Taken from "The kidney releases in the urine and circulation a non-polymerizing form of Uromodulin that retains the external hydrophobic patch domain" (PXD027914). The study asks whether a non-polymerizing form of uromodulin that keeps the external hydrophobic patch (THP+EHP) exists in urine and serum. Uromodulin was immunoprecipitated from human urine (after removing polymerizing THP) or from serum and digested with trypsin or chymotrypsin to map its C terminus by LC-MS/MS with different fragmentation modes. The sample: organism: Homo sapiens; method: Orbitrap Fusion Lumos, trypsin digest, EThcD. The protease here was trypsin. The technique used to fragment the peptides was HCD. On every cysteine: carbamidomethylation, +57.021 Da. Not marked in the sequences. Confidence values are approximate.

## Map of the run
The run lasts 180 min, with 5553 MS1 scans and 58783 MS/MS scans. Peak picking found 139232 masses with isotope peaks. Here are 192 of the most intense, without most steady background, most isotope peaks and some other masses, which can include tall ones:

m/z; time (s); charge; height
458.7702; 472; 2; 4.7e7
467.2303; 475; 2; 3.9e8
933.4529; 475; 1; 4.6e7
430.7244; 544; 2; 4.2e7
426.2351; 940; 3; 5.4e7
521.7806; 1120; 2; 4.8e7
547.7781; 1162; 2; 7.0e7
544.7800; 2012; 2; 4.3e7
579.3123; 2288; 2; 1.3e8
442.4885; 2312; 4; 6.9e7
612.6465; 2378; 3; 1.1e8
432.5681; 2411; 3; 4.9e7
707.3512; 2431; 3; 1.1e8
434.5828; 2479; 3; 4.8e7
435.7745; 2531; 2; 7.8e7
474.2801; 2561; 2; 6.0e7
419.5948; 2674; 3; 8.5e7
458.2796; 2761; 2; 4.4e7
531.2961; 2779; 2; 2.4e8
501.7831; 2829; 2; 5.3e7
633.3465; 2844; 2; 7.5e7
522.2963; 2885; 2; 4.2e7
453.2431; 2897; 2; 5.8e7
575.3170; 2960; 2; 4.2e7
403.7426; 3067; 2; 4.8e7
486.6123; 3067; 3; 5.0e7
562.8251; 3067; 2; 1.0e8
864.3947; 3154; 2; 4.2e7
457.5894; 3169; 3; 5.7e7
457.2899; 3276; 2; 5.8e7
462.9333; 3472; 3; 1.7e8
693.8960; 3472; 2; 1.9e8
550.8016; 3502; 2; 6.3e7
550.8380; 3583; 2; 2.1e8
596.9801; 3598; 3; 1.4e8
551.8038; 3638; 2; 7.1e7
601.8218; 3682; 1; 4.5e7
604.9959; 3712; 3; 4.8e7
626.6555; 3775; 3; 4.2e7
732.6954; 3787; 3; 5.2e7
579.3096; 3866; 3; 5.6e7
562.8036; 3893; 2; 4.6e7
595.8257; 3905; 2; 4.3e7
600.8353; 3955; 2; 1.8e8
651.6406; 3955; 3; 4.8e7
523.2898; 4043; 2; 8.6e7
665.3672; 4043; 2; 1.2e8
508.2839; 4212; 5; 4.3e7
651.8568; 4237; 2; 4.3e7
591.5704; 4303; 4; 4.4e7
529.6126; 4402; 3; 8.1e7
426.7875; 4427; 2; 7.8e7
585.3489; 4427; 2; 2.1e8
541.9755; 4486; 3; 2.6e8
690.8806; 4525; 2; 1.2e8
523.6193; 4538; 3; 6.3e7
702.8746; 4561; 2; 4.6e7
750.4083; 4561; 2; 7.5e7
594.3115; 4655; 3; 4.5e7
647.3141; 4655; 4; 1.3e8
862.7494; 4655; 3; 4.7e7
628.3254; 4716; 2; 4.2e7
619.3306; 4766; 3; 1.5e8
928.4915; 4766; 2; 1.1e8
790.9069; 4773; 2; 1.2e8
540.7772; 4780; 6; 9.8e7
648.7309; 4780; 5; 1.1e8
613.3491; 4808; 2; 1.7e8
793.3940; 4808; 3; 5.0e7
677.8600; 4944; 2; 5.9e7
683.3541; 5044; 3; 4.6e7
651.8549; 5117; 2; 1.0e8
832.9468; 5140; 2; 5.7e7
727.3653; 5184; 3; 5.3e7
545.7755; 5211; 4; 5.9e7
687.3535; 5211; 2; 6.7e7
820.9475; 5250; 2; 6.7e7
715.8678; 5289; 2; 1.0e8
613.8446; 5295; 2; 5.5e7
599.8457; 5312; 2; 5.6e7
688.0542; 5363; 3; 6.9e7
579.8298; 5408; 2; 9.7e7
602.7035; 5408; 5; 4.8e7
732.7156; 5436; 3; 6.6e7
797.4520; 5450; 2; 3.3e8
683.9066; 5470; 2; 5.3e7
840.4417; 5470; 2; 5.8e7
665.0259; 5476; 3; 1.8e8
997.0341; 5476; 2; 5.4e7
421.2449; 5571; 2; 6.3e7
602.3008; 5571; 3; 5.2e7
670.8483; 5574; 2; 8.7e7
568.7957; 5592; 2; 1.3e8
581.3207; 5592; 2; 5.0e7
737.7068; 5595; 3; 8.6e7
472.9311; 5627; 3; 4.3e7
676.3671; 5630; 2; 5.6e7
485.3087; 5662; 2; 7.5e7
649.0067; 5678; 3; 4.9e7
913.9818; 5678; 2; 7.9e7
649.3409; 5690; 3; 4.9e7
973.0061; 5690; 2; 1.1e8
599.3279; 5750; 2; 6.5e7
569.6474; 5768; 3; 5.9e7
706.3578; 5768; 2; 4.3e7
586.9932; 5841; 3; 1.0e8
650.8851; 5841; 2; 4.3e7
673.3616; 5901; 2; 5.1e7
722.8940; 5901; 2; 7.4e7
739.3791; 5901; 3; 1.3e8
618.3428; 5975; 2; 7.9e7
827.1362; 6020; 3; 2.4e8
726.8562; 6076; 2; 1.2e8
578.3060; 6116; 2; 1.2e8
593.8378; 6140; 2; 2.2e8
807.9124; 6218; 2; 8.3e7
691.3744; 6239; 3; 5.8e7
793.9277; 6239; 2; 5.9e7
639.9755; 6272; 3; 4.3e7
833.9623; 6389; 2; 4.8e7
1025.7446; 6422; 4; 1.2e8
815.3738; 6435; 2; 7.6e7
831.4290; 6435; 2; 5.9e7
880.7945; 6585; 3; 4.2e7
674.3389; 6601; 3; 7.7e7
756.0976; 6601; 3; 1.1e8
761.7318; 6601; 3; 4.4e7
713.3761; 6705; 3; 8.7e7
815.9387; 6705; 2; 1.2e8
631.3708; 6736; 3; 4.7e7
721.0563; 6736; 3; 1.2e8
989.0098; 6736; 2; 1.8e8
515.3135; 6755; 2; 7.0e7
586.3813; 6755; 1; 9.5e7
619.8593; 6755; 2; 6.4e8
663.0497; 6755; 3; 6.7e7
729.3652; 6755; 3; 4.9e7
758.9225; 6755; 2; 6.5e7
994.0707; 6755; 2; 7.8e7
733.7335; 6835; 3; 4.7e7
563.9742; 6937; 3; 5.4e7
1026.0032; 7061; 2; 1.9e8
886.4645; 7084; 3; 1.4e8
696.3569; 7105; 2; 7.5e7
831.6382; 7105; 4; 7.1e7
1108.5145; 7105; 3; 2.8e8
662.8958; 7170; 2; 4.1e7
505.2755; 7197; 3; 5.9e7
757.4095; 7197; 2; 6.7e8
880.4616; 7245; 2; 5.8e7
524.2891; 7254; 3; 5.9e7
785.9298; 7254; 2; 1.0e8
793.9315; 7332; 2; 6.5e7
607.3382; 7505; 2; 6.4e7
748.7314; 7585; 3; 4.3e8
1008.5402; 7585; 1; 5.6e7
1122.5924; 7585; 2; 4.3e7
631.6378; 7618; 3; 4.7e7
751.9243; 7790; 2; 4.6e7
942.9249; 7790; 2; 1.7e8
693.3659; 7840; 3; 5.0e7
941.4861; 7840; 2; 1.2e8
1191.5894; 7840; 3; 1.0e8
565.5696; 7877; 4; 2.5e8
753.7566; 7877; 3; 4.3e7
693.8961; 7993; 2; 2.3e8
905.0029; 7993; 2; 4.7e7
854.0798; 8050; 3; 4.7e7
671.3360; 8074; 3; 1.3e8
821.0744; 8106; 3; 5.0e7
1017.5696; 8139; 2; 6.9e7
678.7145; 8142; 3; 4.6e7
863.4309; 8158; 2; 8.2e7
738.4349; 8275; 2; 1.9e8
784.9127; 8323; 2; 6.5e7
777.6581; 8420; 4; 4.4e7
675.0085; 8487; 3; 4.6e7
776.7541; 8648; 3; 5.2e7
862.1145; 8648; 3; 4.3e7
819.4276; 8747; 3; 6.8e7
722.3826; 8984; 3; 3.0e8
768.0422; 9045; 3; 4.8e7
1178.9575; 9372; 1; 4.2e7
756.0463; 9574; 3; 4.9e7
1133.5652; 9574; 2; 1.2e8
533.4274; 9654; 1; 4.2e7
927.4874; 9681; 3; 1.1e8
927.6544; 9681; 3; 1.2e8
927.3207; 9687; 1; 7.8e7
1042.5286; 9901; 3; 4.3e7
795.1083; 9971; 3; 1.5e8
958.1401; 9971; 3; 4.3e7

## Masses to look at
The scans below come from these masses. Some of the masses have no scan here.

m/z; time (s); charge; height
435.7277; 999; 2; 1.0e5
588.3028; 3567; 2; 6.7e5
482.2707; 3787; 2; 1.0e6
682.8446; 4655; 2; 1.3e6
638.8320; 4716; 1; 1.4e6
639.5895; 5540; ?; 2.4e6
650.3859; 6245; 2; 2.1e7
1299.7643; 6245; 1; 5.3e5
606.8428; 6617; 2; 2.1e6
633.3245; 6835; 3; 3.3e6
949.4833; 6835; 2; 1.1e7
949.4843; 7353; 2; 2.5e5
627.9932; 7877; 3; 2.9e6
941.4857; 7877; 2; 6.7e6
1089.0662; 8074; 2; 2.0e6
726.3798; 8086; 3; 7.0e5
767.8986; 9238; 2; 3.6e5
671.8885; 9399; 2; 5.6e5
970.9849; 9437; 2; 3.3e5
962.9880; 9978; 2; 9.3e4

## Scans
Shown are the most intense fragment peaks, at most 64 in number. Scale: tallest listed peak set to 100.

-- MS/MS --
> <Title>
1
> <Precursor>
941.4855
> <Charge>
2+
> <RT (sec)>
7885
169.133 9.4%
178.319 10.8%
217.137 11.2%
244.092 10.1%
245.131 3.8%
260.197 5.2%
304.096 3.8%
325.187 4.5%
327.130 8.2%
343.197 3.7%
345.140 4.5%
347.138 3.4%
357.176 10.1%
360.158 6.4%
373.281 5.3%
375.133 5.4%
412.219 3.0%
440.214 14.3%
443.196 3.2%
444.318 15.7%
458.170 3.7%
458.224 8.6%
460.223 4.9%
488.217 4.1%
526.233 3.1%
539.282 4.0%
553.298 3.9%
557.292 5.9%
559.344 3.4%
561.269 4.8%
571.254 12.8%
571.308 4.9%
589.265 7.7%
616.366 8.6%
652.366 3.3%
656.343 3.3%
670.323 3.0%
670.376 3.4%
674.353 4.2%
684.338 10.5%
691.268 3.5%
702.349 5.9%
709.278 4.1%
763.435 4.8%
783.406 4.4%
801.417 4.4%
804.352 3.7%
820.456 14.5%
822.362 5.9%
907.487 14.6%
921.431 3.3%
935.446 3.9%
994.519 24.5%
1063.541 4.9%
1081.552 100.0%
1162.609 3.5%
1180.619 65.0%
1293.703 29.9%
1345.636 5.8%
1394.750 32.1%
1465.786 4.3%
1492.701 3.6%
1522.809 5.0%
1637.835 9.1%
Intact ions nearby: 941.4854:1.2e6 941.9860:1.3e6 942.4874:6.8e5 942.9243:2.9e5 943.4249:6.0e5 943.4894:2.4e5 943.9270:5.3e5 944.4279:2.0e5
Proposed peptide: LMDGATLVSSSGFGDALIK
How sure: 99%
Matched peaks: y11 (1081.552), y12 (1180.619), y14 (1394.750), y13 (1293.703), y10 (994.519), y4 (444.318), y9 (907.487), y8 (820.456), b6-H2O (571.254), a2 (217.137), b7-H2O (684.338), GDAL internal (357.176), DGA internal (244.092), y17 (1637.835), y6 (616.366), b6 (589.265), b3 (360.158), b7 (702.349), MDGA internal (375.133), y3 (373.281), y2 (260.197), y16 (1522.809), a5 (460.223), y11-H2O (1063.541), y7 (763.435), a6 (561.269), DGAT internal (345.140), b8 (801.417), b8-H2O (783.406), y15 (1465.786), a7 (674.353), b5 (488.217), MDG internal (304.096), b2 (245.131), GATL internal (343.197), y12-H2O (1162.609), y5 (559.344)

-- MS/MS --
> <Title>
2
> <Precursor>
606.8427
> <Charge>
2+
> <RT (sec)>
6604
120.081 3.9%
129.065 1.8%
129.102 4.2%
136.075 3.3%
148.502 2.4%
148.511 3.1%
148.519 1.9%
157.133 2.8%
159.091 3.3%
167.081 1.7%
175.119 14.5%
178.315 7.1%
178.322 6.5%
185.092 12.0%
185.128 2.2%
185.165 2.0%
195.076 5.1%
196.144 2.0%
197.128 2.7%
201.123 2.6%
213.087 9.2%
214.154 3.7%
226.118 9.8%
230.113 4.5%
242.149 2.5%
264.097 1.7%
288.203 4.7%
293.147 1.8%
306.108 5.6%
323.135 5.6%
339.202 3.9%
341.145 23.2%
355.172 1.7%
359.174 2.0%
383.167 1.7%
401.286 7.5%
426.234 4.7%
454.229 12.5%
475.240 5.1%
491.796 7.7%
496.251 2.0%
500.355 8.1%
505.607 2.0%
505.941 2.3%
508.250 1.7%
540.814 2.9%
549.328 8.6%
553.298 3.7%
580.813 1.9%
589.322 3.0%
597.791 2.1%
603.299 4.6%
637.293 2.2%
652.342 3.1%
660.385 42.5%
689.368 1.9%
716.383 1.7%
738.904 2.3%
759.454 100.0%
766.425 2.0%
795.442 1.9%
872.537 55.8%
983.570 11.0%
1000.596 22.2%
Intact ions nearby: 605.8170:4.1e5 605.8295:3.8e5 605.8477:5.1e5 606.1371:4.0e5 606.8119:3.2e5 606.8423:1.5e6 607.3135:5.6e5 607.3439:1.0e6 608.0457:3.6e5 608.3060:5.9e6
Proposed peptide: DPQIVCVLLR
How sure: 99%
Matched peaks: y6 (759.454), y7 (872.537), y5 (660.385), b3 (341.145), y8 (1000.596), y1 (175.119), b4 (454.229), a2 (185.092), y8-NH3 (983.570), PQ internal (226.118), b2 (213.087), y9 2+ (549.328), y4 (500.355), y3 (401.286), b3-H2O (323.135), b2-H2O (195.076), y2 (288.203), a4 (426.234), PQI internal (339.202), b5 (553.298), QI-CO internal (214.154), y9-NH3 2+ (540.814), QI internal (242.149), VCV internal (359.174)
Probably mixed in: GSTHLALDDIRESIAELQHYR [z=4] - b4 (383.167), y3 (475.240), b5 (496.251), y4 (603.299), y5 (716.383)

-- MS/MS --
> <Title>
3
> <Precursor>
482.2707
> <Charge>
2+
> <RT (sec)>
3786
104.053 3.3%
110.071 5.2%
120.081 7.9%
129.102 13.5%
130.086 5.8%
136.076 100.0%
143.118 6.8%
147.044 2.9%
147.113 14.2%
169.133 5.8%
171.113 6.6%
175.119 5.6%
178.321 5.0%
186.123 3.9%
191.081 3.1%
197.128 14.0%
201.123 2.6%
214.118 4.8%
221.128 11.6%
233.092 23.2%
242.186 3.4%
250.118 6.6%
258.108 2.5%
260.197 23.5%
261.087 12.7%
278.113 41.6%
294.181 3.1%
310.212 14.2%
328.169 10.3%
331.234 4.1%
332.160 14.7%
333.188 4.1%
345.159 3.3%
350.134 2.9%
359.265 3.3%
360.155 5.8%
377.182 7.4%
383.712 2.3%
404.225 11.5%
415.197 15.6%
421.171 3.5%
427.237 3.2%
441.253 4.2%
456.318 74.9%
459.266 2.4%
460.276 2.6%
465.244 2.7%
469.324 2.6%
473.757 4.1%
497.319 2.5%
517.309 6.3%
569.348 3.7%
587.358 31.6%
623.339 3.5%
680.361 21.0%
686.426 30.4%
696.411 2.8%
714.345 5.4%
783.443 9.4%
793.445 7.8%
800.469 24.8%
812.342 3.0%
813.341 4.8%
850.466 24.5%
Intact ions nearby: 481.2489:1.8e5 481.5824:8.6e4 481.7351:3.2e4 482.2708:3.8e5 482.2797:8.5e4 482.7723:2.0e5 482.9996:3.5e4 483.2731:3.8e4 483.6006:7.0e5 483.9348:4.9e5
Proposed peptide: [Acetyl]-KIRFDSR
How sure: 20%
Alternative assignments: IGGLVFSDR - 15%
Matched peaks (top candidate): b4 (587.358), y5 (680.361), y5-NH3 2+ (332.160), immonium F (120.081), y6 (793.445), y3 (377.182), a1 (143.118), b1 (171.113), y3-NH3 (360.155), y1 (175.119), precursor-NH3 2+ (473.757), b4-H2O (569.348)

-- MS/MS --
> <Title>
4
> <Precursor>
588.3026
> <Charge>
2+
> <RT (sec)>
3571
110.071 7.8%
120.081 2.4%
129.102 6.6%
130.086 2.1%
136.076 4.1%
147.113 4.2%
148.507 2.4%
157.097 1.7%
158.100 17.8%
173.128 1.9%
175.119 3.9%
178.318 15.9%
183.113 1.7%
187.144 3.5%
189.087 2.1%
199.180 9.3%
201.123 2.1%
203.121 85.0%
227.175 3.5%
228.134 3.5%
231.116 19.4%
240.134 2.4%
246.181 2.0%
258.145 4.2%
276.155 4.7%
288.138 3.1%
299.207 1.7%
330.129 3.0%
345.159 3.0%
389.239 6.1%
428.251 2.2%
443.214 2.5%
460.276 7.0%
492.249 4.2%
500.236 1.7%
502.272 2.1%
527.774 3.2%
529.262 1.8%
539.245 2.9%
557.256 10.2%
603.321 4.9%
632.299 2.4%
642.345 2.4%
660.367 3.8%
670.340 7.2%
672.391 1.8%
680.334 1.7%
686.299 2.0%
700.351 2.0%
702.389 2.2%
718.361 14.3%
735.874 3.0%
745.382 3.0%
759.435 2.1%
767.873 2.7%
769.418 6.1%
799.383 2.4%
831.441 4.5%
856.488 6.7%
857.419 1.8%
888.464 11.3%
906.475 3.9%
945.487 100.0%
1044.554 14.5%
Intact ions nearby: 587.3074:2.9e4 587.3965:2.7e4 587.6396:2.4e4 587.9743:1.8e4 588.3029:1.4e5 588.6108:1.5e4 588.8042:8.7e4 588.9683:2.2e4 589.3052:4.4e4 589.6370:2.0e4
Proposed peptide: MVGGIEEAIEK
How sure: 99%
Matched peaks: y9 (945.487), a2 (203.121), b2 (231.116), y10 (1044.554), y6 (718.361), y8 (888.464), y4 (460.276), y1-H2O (129.102), y3 (389.239), y2 (276.155), y7 (831.441), y1 (147.113), y2-H2O (258.145), GGI internal (228.134), b3 (288.138), EEA internal (330.129), b4 (345.159), IEEA internal (443.214), y1-NH3 (130.086), y6-H2O (700.351), VG internal (157.097)

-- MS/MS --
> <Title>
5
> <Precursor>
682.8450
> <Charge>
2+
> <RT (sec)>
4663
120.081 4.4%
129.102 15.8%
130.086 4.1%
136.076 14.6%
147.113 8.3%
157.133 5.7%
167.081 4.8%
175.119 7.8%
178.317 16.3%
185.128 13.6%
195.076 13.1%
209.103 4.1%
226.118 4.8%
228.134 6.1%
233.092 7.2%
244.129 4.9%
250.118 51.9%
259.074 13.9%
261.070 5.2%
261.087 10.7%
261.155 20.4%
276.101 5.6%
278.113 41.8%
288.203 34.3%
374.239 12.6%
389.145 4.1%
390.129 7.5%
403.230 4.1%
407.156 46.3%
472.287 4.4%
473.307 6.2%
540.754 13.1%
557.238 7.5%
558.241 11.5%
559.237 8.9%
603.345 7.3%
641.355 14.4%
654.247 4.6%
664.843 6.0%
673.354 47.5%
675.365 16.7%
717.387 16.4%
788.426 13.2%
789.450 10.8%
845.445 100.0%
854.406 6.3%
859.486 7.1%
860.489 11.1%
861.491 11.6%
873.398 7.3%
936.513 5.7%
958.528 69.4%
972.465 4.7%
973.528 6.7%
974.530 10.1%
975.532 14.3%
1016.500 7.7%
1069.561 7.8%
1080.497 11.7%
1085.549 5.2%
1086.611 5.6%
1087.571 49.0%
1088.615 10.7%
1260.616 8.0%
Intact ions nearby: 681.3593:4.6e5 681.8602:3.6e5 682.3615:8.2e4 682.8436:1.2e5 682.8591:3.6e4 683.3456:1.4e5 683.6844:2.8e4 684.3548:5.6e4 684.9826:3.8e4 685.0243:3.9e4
Proposed peptide: NYELGANSLDLR
How sure: 99%
Matched peaks: y8 (845.445), y9 (958.528), a2 (250.118), y10 (1087.571), b3 (407.156), b2 (278.113), y2 (288.203), y6 (717.387), immonium Y (136.076), y7 (788.426), b2-NH3 (261.087), y10-H2O (1069.561), y1 (175.119), b3-NH3 (390.129), y5 (603.345), y3 (403.230), b3-H2O (389.145)
Probably mixed in: QM[Oxidation]LNALSDVLNK [z=2] - y1 (147.113), y2 (261.155), b2 (276.101), y3 (374.239), y4 (473.307), y6 (675.365), y8 (859.486), y9 (973.528), y10 (1086.611)

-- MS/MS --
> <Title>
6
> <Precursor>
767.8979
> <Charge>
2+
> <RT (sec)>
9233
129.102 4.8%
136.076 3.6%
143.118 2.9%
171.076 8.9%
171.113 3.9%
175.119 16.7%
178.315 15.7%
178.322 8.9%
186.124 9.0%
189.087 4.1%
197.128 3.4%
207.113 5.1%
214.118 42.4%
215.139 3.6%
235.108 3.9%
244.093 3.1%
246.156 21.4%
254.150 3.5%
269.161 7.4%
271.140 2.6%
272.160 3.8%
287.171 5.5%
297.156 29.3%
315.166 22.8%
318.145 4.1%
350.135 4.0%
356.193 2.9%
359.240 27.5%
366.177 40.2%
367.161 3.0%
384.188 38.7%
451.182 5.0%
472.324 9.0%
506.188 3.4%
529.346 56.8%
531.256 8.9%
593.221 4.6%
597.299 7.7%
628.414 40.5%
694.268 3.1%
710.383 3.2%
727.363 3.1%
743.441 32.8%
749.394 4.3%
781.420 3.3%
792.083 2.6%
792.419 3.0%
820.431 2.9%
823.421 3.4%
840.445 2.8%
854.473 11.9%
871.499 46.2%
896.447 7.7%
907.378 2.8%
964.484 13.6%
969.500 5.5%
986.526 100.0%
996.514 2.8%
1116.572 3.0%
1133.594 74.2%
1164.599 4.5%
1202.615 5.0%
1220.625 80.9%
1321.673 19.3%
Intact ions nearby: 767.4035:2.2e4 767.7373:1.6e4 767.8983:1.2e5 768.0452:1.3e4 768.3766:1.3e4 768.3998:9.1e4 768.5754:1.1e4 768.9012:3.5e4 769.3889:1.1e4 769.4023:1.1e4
Proposed peptide: [Carbamyl]-GLTSFDQDVGLLAR
How sure: 85%
Matched peaks: y9 (986.526), y11 (1220.625), y10 (1133.594), y5 (529.346), y8 (871.499), b2 (214.118), y6 (628.414), b4-H2O (384.188), y7 (743.441), b3-H2O (297.156), y3 (359.240), b3 (315.166), y2 (246.156), y12 (1321.673), y1 (175.119), y8-NH3 (854.473), y4 (472.324), a2 (186.124), b5-H2O (531.256), TS-H2O internal (171.076), a3 (287.171), y9-NH3 (969.500), SF-CO internal (207.113), TSFD internal (451.182), y11-H2O (1202.615), TS internal (189.087), SFD internal (350.135), SF internal (235.108), GL internal (171.113), LT internal (215.139), FDQD internal (506.188), LT-H2O internal (197.128), DQ internal (244.093), y10-NH3 (1116.572), GL-CO internal (143.118), b8 (907.378)

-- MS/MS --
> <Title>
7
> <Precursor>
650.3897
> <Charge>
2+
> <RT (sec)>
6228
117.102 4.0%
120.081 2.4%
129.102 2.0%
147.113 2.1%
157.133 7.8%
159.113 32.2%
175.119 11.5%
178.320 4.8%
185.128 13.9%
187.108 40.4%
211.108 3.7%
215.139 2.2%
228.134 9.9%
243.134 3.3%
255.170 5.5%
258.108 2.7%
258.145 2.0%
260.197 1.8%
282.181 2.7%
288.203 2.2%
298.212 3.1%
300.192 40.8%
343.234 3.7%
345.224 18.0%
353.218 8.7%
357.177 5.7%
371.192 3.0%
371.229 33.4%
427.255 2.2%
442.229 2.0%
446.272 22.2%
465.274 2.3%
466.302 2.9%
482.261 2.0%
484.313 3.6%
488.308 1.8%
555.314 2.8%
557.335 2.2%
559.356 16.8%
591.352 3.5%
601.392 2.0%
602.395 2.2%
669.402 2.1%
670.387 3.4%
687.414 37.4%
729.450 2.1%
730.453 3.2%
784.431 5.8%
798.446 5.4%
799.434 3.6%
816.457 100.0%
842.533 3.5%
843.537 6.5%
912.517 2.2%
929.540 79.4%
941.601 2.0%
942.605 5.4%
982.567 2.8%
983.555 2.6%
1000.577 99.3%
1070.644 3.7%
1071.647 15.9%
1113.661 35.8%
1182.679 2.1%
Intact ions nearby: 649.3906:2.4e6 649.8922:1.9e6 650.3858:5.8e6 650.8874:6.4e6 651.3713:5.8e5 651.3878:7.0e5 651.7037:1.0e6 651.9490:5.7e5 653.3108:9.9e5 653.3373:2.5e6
Proposed peptide: SVIAIEQLTGIR
How sure: 90%
Matched peaks: y7 (816.457), y9 (1000.577), y8 (929.540), b3 (300.192), b2 (187.108), y6 (687.414), y10 (1113.661), b4 (371.229), a2 (159.113), y4 (446.272), y3 (345.224), y5 (559.356), IA internal (185.128), y1 (175.119), b4-H2O (353.218), IA-CO internal (157.133), y7-H2O (798.446), a4 (343.234), b5 (484.313), y7-NH3 (799.434), y6-NH3 (670.387), IE internal (243.134), IAI internal (298.212), IEQ internal (371.192), b5-H2O (466.302), y9-H2O (982.567), EQ internal (258.108), b3-H2O (282.181), y9-NH3 (983.555), y8 2+ (465.274), LT internal (215.139), y10 2+ (557.335), IAIE internal (427.255), y2 (288.203), y8-NH3 (912.517), y6-H2O (669.402), AIEQ internal (442.229)
Probably mixed in: VQEVLQLVELK [z=2] - y1 (147.113), b2 (228.134), y2 (260.197), b3 (357.177), y4 (488.308), y5 (601.392), y6 (729.450), y7 (842.533), y8 (941.601), y9 (1070.644)

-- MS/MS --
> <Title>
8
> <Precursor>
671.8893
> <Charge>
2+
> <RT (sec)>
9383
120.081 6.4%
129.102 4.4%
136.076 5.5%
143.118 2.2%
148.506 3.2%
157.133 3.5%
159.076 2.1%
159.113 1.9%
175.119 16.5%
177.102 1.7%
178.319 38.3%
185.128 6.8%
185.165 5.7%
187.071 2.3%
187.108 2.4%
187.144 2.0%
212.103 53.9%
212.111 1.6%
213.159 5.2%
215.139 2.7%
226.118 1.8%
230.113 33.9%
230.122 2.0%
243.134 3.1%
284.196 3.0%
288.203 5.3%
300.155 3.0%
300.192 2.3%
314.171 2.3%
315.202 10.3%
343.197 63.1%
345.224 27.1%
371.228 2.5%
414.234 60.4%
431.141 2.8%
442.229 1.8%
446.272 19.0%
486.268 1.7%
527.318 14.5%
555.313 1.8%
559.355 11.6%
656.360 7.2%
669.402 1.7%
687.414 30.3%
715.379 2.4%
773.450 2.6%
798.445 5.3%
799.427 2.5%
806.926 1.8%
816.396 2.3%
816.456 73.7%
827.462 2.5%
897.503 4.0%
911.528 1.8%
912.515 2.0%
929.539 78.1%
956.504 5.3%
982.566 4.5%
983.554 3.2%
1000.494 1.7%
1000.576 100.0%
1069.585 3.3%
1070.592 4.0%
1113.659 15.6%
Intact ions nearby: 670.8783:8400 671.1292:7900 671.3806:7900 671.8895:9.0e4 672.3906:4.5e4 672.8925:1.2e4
Compared with scan 7, the neutral mass is about 43.00 Da heavier. Shared peaks include scan 7's y3, y4, y5, y6, y7, y8, y9 and y10. Moved by the same mass: scan 7's b2 to 230.113, b3 to 343.197, b4 to 414.234, b5 to 527.318.
Proposed peptide: [Carbamyl]-SVIAIEQLTGIR
How sure: 90%
Matched peaks: y9 (1000.576), y8 (929.539), y7 (816.456), b3 (343.197), b4 (414.234), b2-H2O (212.103), b2 (230.113), y6 (687.414), y3 (345.224), y4 (446.272), y1 (175.119), y10 (1113.659), b5 (527.318), y5 (559.355), a3 (315.202), b6 (656.360), IA internal (185.128), VI-CO internal (185.165), y7-H2O (798.445), y2 (288.203), VI internal (213.159), y9-H2O (982.566), b8 (897.503), IA-CO internal (157.133), y9-NH3 (983.554), IE internal (243.134), VIA internal (284.196), LT internal (215.139), y7-NH3 (799.427), AIE internal (314.171), TG internal (159.076), LT-CO internal (187.144), y8-NH3 (912.515), AIEQ internal (442.229), y8-H2O (911.528), y6-H2O (669.402)

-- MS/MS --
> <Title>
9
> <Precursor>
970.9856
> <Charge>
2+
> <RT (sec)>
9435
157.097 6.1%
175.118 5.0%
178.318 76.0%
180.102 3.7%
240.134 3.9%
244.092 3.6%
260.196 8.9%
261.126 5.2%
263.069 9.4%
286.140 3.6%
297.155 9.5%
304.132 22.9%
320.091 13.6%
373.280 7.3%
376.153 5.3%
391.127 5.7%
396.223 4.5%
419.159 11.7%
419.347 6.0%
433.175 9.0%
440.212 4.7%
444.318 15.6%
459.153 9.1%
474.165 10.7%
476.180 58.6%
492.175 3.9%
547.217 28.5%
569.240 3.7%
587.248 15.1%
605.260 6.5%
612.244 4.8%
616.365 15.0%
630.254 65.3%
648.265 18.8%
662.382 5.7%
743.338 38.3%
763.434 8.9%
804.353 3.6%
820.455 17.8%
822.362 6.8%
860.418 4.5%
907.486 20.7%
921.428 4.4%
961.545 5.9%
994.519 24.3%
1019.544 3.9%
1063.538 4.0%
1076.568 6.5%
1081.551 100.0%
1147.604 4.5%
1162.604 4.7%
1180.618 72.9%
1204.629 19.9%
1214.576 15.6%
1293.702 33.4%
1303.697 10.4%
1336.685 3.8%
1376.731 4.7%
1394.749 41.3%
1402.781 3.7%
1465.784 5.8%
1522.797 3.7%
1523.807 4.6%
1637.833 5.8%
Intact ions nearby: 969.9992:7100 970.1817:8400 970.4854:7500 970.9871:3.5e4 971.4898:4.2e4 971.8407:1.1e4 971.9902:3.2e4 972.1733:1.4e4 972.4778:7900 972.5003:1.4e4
Relative to scan 1, this peptide measures about 59.00 Da heavier. Recurring here: that scan's y10, y11, y12, y13, y14, y15, y16 and y17. Moved by the same mass: scan 1's b2 to 304.132, b3 to 419.159, b5 to 547.217, b6 to 648.265, b8 to 860.418.
Proposed peptide: [Carbamyl]-LM[Oxidation]DGATLVSSSGFGDALIK
How sure: 90%
Matched peaks: y11 (1081.551), y12 (1180.618), b6-H2O (630.254), b4 (476.180), y14 (1394.749), b7-H2O (743.338), y13 (1293.702), b5 (547.217), y10 (994.519), b2 (304.132), y9 (907.486), b6 (648.265), y8 (820.455), y4 (444.318), y6 (616.365), M[Oxidation]DG internal (320.091), b3 (419.159), M[Oxidation]D internal (263.069), y2 (260.196), y7 (763.434), y3 (373.280), b1 (157.097), y17 (1637.833), y15 (1465.784), M[Oxidation]DGA internal (391.127), y12-H2O (1162.604), y14-H2O (1376.731), y16 isotope (1523.807), b8 (860.418), y11-H2O (1063.538), b2-CH4SO (240.134), y16 (1522.797), DGA internal (244.092)

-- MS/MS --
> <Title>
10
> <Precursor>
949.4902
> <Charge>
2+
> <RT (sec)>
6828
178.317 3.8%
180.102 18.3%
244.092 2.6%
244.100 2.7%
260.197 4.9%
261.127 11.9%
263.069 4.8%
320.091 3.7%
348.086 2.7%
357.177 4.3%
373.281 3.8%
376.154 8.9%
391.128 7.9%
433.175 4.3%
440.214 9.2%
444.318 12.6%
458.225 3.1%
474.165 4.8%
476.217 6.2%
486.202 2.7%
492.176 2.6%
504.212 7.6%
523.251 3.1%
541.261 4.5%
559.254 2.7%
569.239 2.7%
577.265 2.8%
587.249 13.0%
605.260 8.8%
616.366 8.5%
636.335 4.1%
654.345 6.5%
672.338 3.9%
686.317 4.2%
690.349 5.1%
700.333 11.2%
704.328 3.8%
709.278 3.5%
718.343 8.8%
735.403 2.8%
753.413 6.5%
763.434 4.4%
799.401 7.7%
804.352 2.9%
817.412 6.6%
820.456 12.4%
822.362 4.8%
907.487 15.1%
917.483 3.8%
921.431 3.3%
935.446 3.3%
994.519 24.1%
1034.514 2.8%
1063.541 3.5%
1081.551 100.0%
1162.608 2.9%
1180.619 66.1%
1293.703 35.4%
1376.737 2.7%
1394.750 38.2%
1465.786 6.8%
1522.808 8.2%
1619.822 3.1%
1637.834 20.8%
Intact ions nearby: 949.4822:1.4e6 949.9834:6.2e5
Compared with scan 1, this peptide measures about 16.01 Da heavier. Recurring here: that scan's y10, y11, y12, y13, y14, y15, y16 and y17. Moved by the same mass: that scan's b6 to 605.260, b7 to 718.343, b8 to 817.412.
Proposed peptide: LM[Oxidation]DGATLVSSSGFGDALIK
How sure: 90%
Matched peaks: y11 (1081.551), y12 (1180.619), y14 (1394.750), y13 (1293.703), y10 (994.519), y17 (1637.834), y9 (907.487), b6-H2O (587.249), y4 (444.318), y8 (820.456), b2 (261.127), b7-H2O (700.333), b5-CH4SO (440.214), b3 (376.154), b6 (605.260), b7 (718.343), y6 (616.366), y16 (1522.808), M[Oxidation]DGA internal (391.128), b8-H2O (799.401), b5 (504.212), y15 (1465.786), b8 (817.412), b8-CH4SO (753.413), b7-CH4SO (654.345), a5 (476.217), a7 (690.349), y2 (260.197), M[Oxidation]D internal (263.069), b6-CH4SO (541.261), y7 (763.434), GDAL internal (357.177), b4 (433.175), y3 (373.281), precursor-CH4SO 2+ (917.483), M[Oxidation]DG internal (320.091), y11-H2O (1063.541), y17-H2O (1619.822), y12-H2O (1162.608), a6 (577.265), b5-H2O (486.202), y14-H2O (1376.737), DGA internal (244.092)

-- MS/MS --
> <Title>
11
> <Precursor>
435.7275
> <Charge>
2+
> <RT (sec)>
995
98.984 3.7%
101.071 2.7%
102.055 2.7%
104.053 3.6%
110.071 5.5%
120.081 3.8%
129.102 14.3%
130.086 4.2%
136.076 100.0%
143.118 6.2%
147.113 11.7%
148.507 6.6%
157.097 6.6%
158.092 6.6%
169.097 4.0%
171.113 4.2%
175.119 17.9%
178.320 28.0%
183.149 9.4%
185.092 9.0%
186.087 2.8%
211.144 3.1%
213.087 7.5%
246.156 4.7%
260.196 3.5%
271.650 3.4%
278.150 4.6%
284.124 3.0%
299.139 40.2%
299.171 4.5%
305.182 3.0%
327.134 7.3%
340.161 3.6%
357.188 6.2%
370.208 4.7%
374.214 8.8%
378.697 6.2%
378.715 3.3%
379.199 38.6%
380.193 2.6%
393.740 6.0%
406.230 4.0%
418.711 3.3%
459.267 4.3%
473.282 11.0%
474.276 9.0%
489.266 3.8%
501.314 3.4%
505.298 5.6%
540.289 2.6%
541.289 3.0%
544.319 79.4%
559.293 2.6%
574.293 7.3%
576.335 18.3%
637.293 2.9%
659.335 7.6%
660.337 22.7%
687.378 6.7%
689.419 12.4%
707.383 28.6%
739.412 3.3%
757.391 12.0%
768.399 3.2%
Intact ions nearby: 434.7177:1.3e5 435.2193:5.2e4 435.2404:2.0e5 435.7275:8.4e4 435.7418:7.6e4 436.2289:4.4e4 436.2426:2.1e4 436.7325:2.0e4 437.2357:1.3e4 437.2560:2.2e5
Proposed peptide: YYAVQAR
How sure: 99%
Matched peaks: immonium Y (136.076), y5 (544.319), a2 (299.139), y6 (707.383), y1 (175.119), y4 (473.282), y3 (374.214), b2 (327.134), y1-NH3 (158.092), AV-CO internal (143.118), y3-NH3 (357.188), y2 (246.156), AVQA internal (370.208), AVQ internal (299.171), AV internal (171.113), immonium Q (101.071)

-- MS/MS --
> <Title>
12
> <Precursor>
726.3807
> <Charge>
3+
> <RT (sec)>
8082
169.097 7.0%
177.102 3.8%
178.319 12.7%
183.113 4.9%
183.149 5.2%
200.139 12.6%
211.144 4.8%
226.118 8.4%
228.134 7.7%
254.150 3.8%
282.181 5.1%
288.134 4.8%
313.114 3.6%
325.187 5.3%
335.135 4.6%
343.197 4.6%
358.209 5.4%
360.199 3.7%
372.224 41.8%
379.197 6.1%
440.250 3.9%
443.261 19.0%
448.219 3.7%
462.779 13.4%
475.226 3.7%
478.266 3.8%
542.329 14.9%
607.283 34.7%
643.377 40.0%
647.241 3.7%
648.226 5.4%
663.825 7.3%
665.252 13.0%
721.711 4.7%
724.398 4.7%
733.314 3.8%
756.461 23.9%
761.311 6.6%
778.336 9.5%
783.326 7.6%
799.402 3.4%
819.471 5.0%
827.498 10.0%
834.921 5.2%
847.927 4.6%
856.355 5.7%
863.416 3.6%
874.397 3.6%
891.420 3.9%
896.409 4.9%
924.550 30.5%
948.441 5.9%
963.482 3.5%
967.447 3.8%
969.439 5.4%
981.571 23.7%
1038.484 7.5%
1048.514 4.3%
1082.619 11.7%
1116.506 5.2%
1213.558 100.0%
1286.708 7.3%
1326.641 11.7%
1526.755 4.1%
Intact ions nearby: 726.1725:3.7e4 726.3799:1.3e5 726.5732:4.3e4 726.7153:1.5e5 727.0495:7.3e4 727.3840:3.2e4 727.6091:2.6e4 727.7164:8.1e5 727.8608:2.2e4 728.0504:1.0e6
Proposed peptide: DSQGNYIIGFTGPALTVAPGAK
How sure: 99%
Matched peaks: y4 (372.224), y7 (643.377), y10 (924.550), y8 (756.461), y11 (981.571), y5 (443.261), y6 (542.329), y10 2+ (462.779), b6 (665.252), y2-H2O (200.139), y12 (1082.619), y9 (827.498), b7 (778.336), GPA internal (226.118), y14 (1286.708), PA internal (169.097), b7-NH3 (761.311), b9 (948.441), b6-NH3 (648.226), VAPG internal (325.187), PAL internal (282.181), GNY internal (335.135), b8 (891.420), b6-H2O (647.241), GNYI internal (448.219), b3-H2O (313.114), b8-NH3 (874.397)

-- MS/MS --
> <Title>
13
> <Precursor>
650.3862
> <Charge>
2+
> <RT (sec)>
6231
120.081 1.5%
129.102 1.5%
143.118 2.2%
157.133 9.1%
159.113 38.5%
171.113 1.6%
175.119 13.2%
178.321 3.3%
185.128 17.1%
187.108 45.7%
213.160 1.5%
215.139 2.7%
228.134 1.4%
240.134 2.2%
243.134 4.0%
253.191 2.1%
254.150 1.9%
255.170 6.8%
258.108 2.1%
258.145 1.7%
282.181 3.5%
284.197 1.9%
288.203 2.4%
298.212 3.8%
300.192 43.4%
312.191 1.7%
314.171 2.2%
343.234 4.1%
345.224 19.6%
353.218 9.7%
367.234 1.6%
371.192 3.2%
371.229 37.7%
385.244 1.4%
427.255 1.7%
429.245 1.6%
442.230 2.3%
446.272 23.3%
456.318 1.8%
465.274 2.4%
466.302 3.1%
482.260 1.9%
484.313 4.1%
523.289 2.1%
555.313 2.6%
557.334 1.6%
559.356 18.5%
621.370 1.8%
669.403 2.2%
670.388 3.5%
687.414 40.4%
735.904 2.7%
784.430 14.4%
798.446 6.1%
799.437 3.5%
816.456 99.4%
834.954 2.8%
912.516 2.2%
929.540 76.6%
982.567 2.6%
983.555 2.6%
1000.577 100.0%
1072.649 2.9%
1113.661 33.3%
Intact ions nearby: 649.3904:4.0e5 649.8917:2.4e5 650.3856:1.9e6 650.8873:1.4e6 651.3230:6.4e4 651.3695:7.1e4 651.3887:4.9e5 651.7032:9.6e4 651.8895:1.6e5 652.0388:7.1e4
Same precursor as scan 7 and at about the same time. Recurring here: that scan's y5, y6, y7, y8, y8 2+, y9, y10 and y10 2+.
Proposed peptide: SVIAIEQLTGIR
How sure: 99%
Matched peaks: y9 (1000.577), y7 (816.456), y8 (929.540), b2 (187.108), b3 (300.192), y6 (687.414), a2 (159.113), b4 (371.229), y10 (1113.661), y4 (446.272), y3 (345.224), y5 (559.356), IA internal (185.128), y1 (175.119), b4-H2O (353.218), IA-CO internal (157.133), y7-H2O (798.446), b5 (484.313), a4 (343.234), IE internal (243.134), IAI internal (298.212), y7-NH3 (799.437), y6-NH3 (670.388), b3-H2O (282.181), IEQ internal (371.192), b5-H2O (466.302), LT internal (215.139), y9-NH3 (983.555), y9-H2O (982.567), y2 (288.203), y8 2+ (465.274), AIEQ internal (442.230), AIE internal (314.171), y8-NH3 (912.516), GI-CO internal (143.118), y6-H2O (669.403), EQ internal (258.108), VIA internal (284.197), a5 (456.318), IAIE internal (427.255), GI internal (171.113), y4-NH3 (429.245), y10 2+ (557.334), VI internal (213.160), LTGI internal (385.244)

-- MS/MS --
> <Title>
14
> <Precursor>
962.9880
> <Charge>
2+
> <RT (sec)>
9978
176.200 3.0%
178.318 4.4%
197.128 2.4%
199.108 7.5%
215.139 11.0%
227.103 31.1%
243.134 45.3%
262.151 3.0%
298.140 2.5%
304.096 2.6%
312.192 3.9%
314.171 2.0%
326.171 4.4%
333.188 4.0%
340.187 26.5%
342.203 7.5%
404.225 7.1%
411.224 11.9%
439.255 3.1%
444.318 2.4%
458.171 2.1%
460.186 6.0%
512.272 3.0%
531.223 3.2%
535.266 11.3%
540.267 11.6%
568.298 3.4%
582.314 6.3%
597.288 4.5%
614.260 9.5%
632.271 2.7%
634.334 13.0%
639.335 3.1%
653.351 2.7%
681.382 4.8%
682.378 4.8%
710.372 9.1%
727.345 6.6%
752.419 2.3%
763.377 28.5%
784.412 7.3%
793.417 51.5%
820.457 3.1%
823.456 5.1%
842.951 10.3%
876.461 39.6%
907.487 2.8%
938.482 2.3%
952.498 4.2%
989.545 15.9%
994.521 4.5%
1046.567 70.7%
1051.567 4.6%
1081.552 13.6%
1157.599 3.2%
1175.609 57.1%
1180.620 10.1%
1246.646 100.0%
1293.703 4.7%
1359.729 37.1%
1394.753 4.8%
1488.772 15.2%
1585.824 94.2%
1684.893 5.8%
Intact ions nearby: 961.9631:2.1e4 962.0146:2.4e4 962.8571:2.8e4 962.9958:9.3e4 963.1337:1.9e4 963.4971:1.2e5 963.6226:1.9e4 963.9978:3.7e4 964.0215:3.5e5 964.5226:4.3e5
Proposed peptide: [Carbamyl]-LMDGATLVSSSGFGDALIK
How sure: 40%
Matched peaks: y11 (1081.552), y12 (1180.620), b6-H2O (614.260), b7-H2O (727.345), b4 (460.186), y14 (1394.753), y13 (1293.703), y10 (994.521), b5 (531.223), y8 (820.457), y9 (907.487), b6 (632.271), y4 (444.318)

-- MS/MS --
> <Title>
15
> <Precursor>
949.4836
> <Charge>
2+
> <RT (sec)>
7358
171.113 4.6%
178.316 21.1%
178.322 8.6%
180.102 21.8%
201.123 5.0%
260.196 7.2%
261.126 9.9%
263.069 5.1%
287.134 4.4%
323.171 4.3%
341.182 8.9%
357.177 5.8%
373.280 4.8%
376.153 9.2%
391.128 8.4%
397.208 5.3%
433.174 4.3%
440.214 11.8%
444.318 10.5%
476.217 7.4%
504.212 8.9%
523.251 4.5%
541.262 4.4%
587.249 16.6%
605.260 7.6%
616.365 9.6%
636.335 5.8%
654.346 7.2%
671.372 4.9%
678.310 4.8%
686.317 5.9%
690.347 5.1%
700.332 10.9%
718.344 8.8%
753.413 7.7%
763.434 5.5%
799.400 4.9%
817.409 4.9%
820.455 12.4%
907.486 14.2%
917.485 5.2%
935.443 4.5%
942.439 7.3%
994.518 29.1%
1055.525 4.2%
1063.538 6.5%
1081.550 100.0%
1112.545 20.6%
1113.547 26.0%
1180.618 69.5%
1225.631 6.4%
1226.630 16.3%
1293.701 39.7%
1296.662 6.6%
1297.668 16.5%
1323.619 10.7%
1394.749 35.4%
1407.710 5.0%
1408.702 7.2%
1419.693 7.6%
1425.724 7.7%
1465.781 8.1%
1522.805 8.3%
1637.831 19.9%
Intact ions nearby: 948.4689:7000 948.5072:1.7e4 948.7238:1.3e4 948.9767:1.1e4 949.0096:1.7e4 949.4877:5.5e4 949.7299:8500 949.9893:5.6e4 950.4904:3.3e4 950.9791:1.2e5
Same precursor as scan 10, but 9 min later. Recurring here: scan 10's y10, y11, y12, y13, y14, y15, y16 and y17.
Proposed peptide: LM[Oxidation]DGATLVSSSGFGDALIK
How sure: 99%
Matched peaks: y11 (1081.550), y12 (1180.618), y13 (1293.701), y14 (1394.749), y10 (994.518), y17 (1637.831), b6-H2O (587.249), y9 (907.486), y8 (820.455), b5-CH4SO (440.214), b7-H2O (700.332), y4 (444.318), b2 (261.126), y6 (616.365), b3 (376.153), b5 (504.212), b7 (718.344), M[Oxidation]DGA internal (391.128), y16 (1522.805), y15 (1465.781), b8-CH4SO (753.413), b6 (605.260), a5 (476.217), b7-CH4SO (654.346), y2 (260.196), y11-H2O (1063.538), GDAL internal (357.177), y7 (763.434), precursor-CH4SO 2+ (917.485), M[Oxidation]D internal (263.069), a7 (690.347), b8-H2O (799.400), b8 (817.409), y3 (373.280), b6-CH4SO (541.262), b4 (433.174)

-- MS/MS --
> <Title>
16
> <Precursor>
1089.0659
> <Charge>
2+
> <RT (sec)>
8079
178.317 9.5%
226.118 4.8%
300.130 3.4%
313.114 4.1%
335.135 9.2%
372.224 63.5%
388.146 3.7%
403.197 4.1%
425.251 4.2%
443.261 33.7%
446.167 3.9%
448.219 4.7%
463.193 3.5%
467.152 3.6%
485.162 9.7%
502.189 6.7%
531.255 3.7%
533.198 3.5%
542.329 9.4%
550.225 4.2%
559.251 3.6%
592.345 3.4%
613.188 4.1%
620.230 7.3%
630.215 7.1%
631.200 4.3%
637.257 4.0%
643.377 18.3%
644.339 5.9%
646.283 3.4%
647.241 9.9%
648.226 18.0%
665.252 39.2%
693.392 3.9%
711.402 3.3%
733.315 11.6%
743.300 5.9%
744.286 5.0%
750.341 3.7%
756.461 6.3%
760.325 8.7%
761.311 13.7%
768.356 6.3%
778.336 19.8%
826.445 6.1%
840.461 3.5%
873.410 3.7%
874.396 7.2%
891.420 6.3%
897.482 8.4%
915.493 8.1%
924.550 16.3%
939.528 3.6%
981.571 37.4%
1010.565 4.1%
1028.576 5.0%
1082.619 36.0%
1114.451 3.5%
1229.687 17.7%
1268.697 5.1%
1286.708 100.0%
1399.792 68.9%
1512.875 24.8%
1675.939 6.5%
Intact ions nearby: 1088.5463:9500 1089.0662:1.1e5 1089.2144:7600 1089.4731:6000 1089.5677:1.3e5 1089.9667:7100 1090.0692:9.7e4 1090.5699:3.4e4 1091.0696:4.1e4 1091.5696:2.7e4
Same neutral mass as scan 12, at another charge and at about the same time. The peaks in common include that scan's y5, y6, y7, y8, y10, y11, y12 and y14.
Proposed peptide: DSQGNYIIGFTGPALTVAPGAK
How sure: 99%
Matched peaks: y14 (1286.708), y15 (1399.792), y4 (372.224), b6 (665.252), y11 (981.571), y12 (1082.619), y5 (443.261), y16 (1512.875), b7 (778.336), y7 (643.377), b6-NH3 (648.226), y13 (1229.687), y10 (924.550), b7-NH3 (761.311), b6-H2O (647.241), b5-NH3 (485.162), y6 (542.329), GNY internal (335.135), b7-H2O (760.325), y19-NH3 2+ (915.493), b8-NH3 (874.396), b5 (502.189), y17 (1675.939), y8 (756.461), b8 (891.420), y14-H2O (1268.697), GPA internal (226.118), GNYI internal (448.219), FTGP internal (403.197), b3-H2O (313.114), a6 (637.257), a7 (750.341), b4 (388.146), b8-H2O (873.410), QGNY internal (463.193), QGN internal (300.130)

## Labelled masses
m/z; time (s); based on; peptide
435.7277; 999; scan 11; YYAVQAR
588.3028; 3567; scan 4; MVGGIEEAIEK
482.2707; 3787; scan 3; [Acetyl]-KIRFDSR (only a guess)
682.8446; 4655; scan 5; NYELGANSLDLR
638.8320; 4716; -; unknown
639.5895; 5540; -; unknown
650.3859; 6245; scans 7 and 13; SVIAIEQLTGIR
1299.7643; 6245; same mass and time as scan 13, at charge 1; SVIAIEQLTGIR
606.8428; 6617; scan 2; DPQIVCVLLR
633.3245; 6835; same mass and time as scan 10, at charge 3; LM[Oxidation]DGATLVSSSGFGDALIK
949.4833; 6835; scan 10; LM[Oxidation]DGATLVSSSGFGDALIK
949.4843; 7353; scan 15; LM[Oxidation]DGATLVSSSGFGDALIK
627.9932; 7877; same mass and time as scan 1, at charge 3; LMDGATLVSSSGFGDALIK
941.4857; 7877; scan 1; LMDGATLVSSSGFGDALIK
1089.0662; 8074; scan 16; DSQGNYIIGFTGPALTVAPGAK
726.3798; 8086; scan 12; DSQGNYIIGFTGPALTVAPGAK
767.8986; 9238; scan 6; [Carbamyl]-GLTSFDQDVGLLAR
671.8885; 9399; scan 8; [Carbamyl]-SVIAIEQLTGIR
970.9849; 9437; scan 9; [Carbamyl]-LM[Oxidation]DGATLVSSSGFGDALIK
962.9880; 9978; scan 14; [Carbamyl]-LMDGATLVSSSGFGDALIK (only a guess)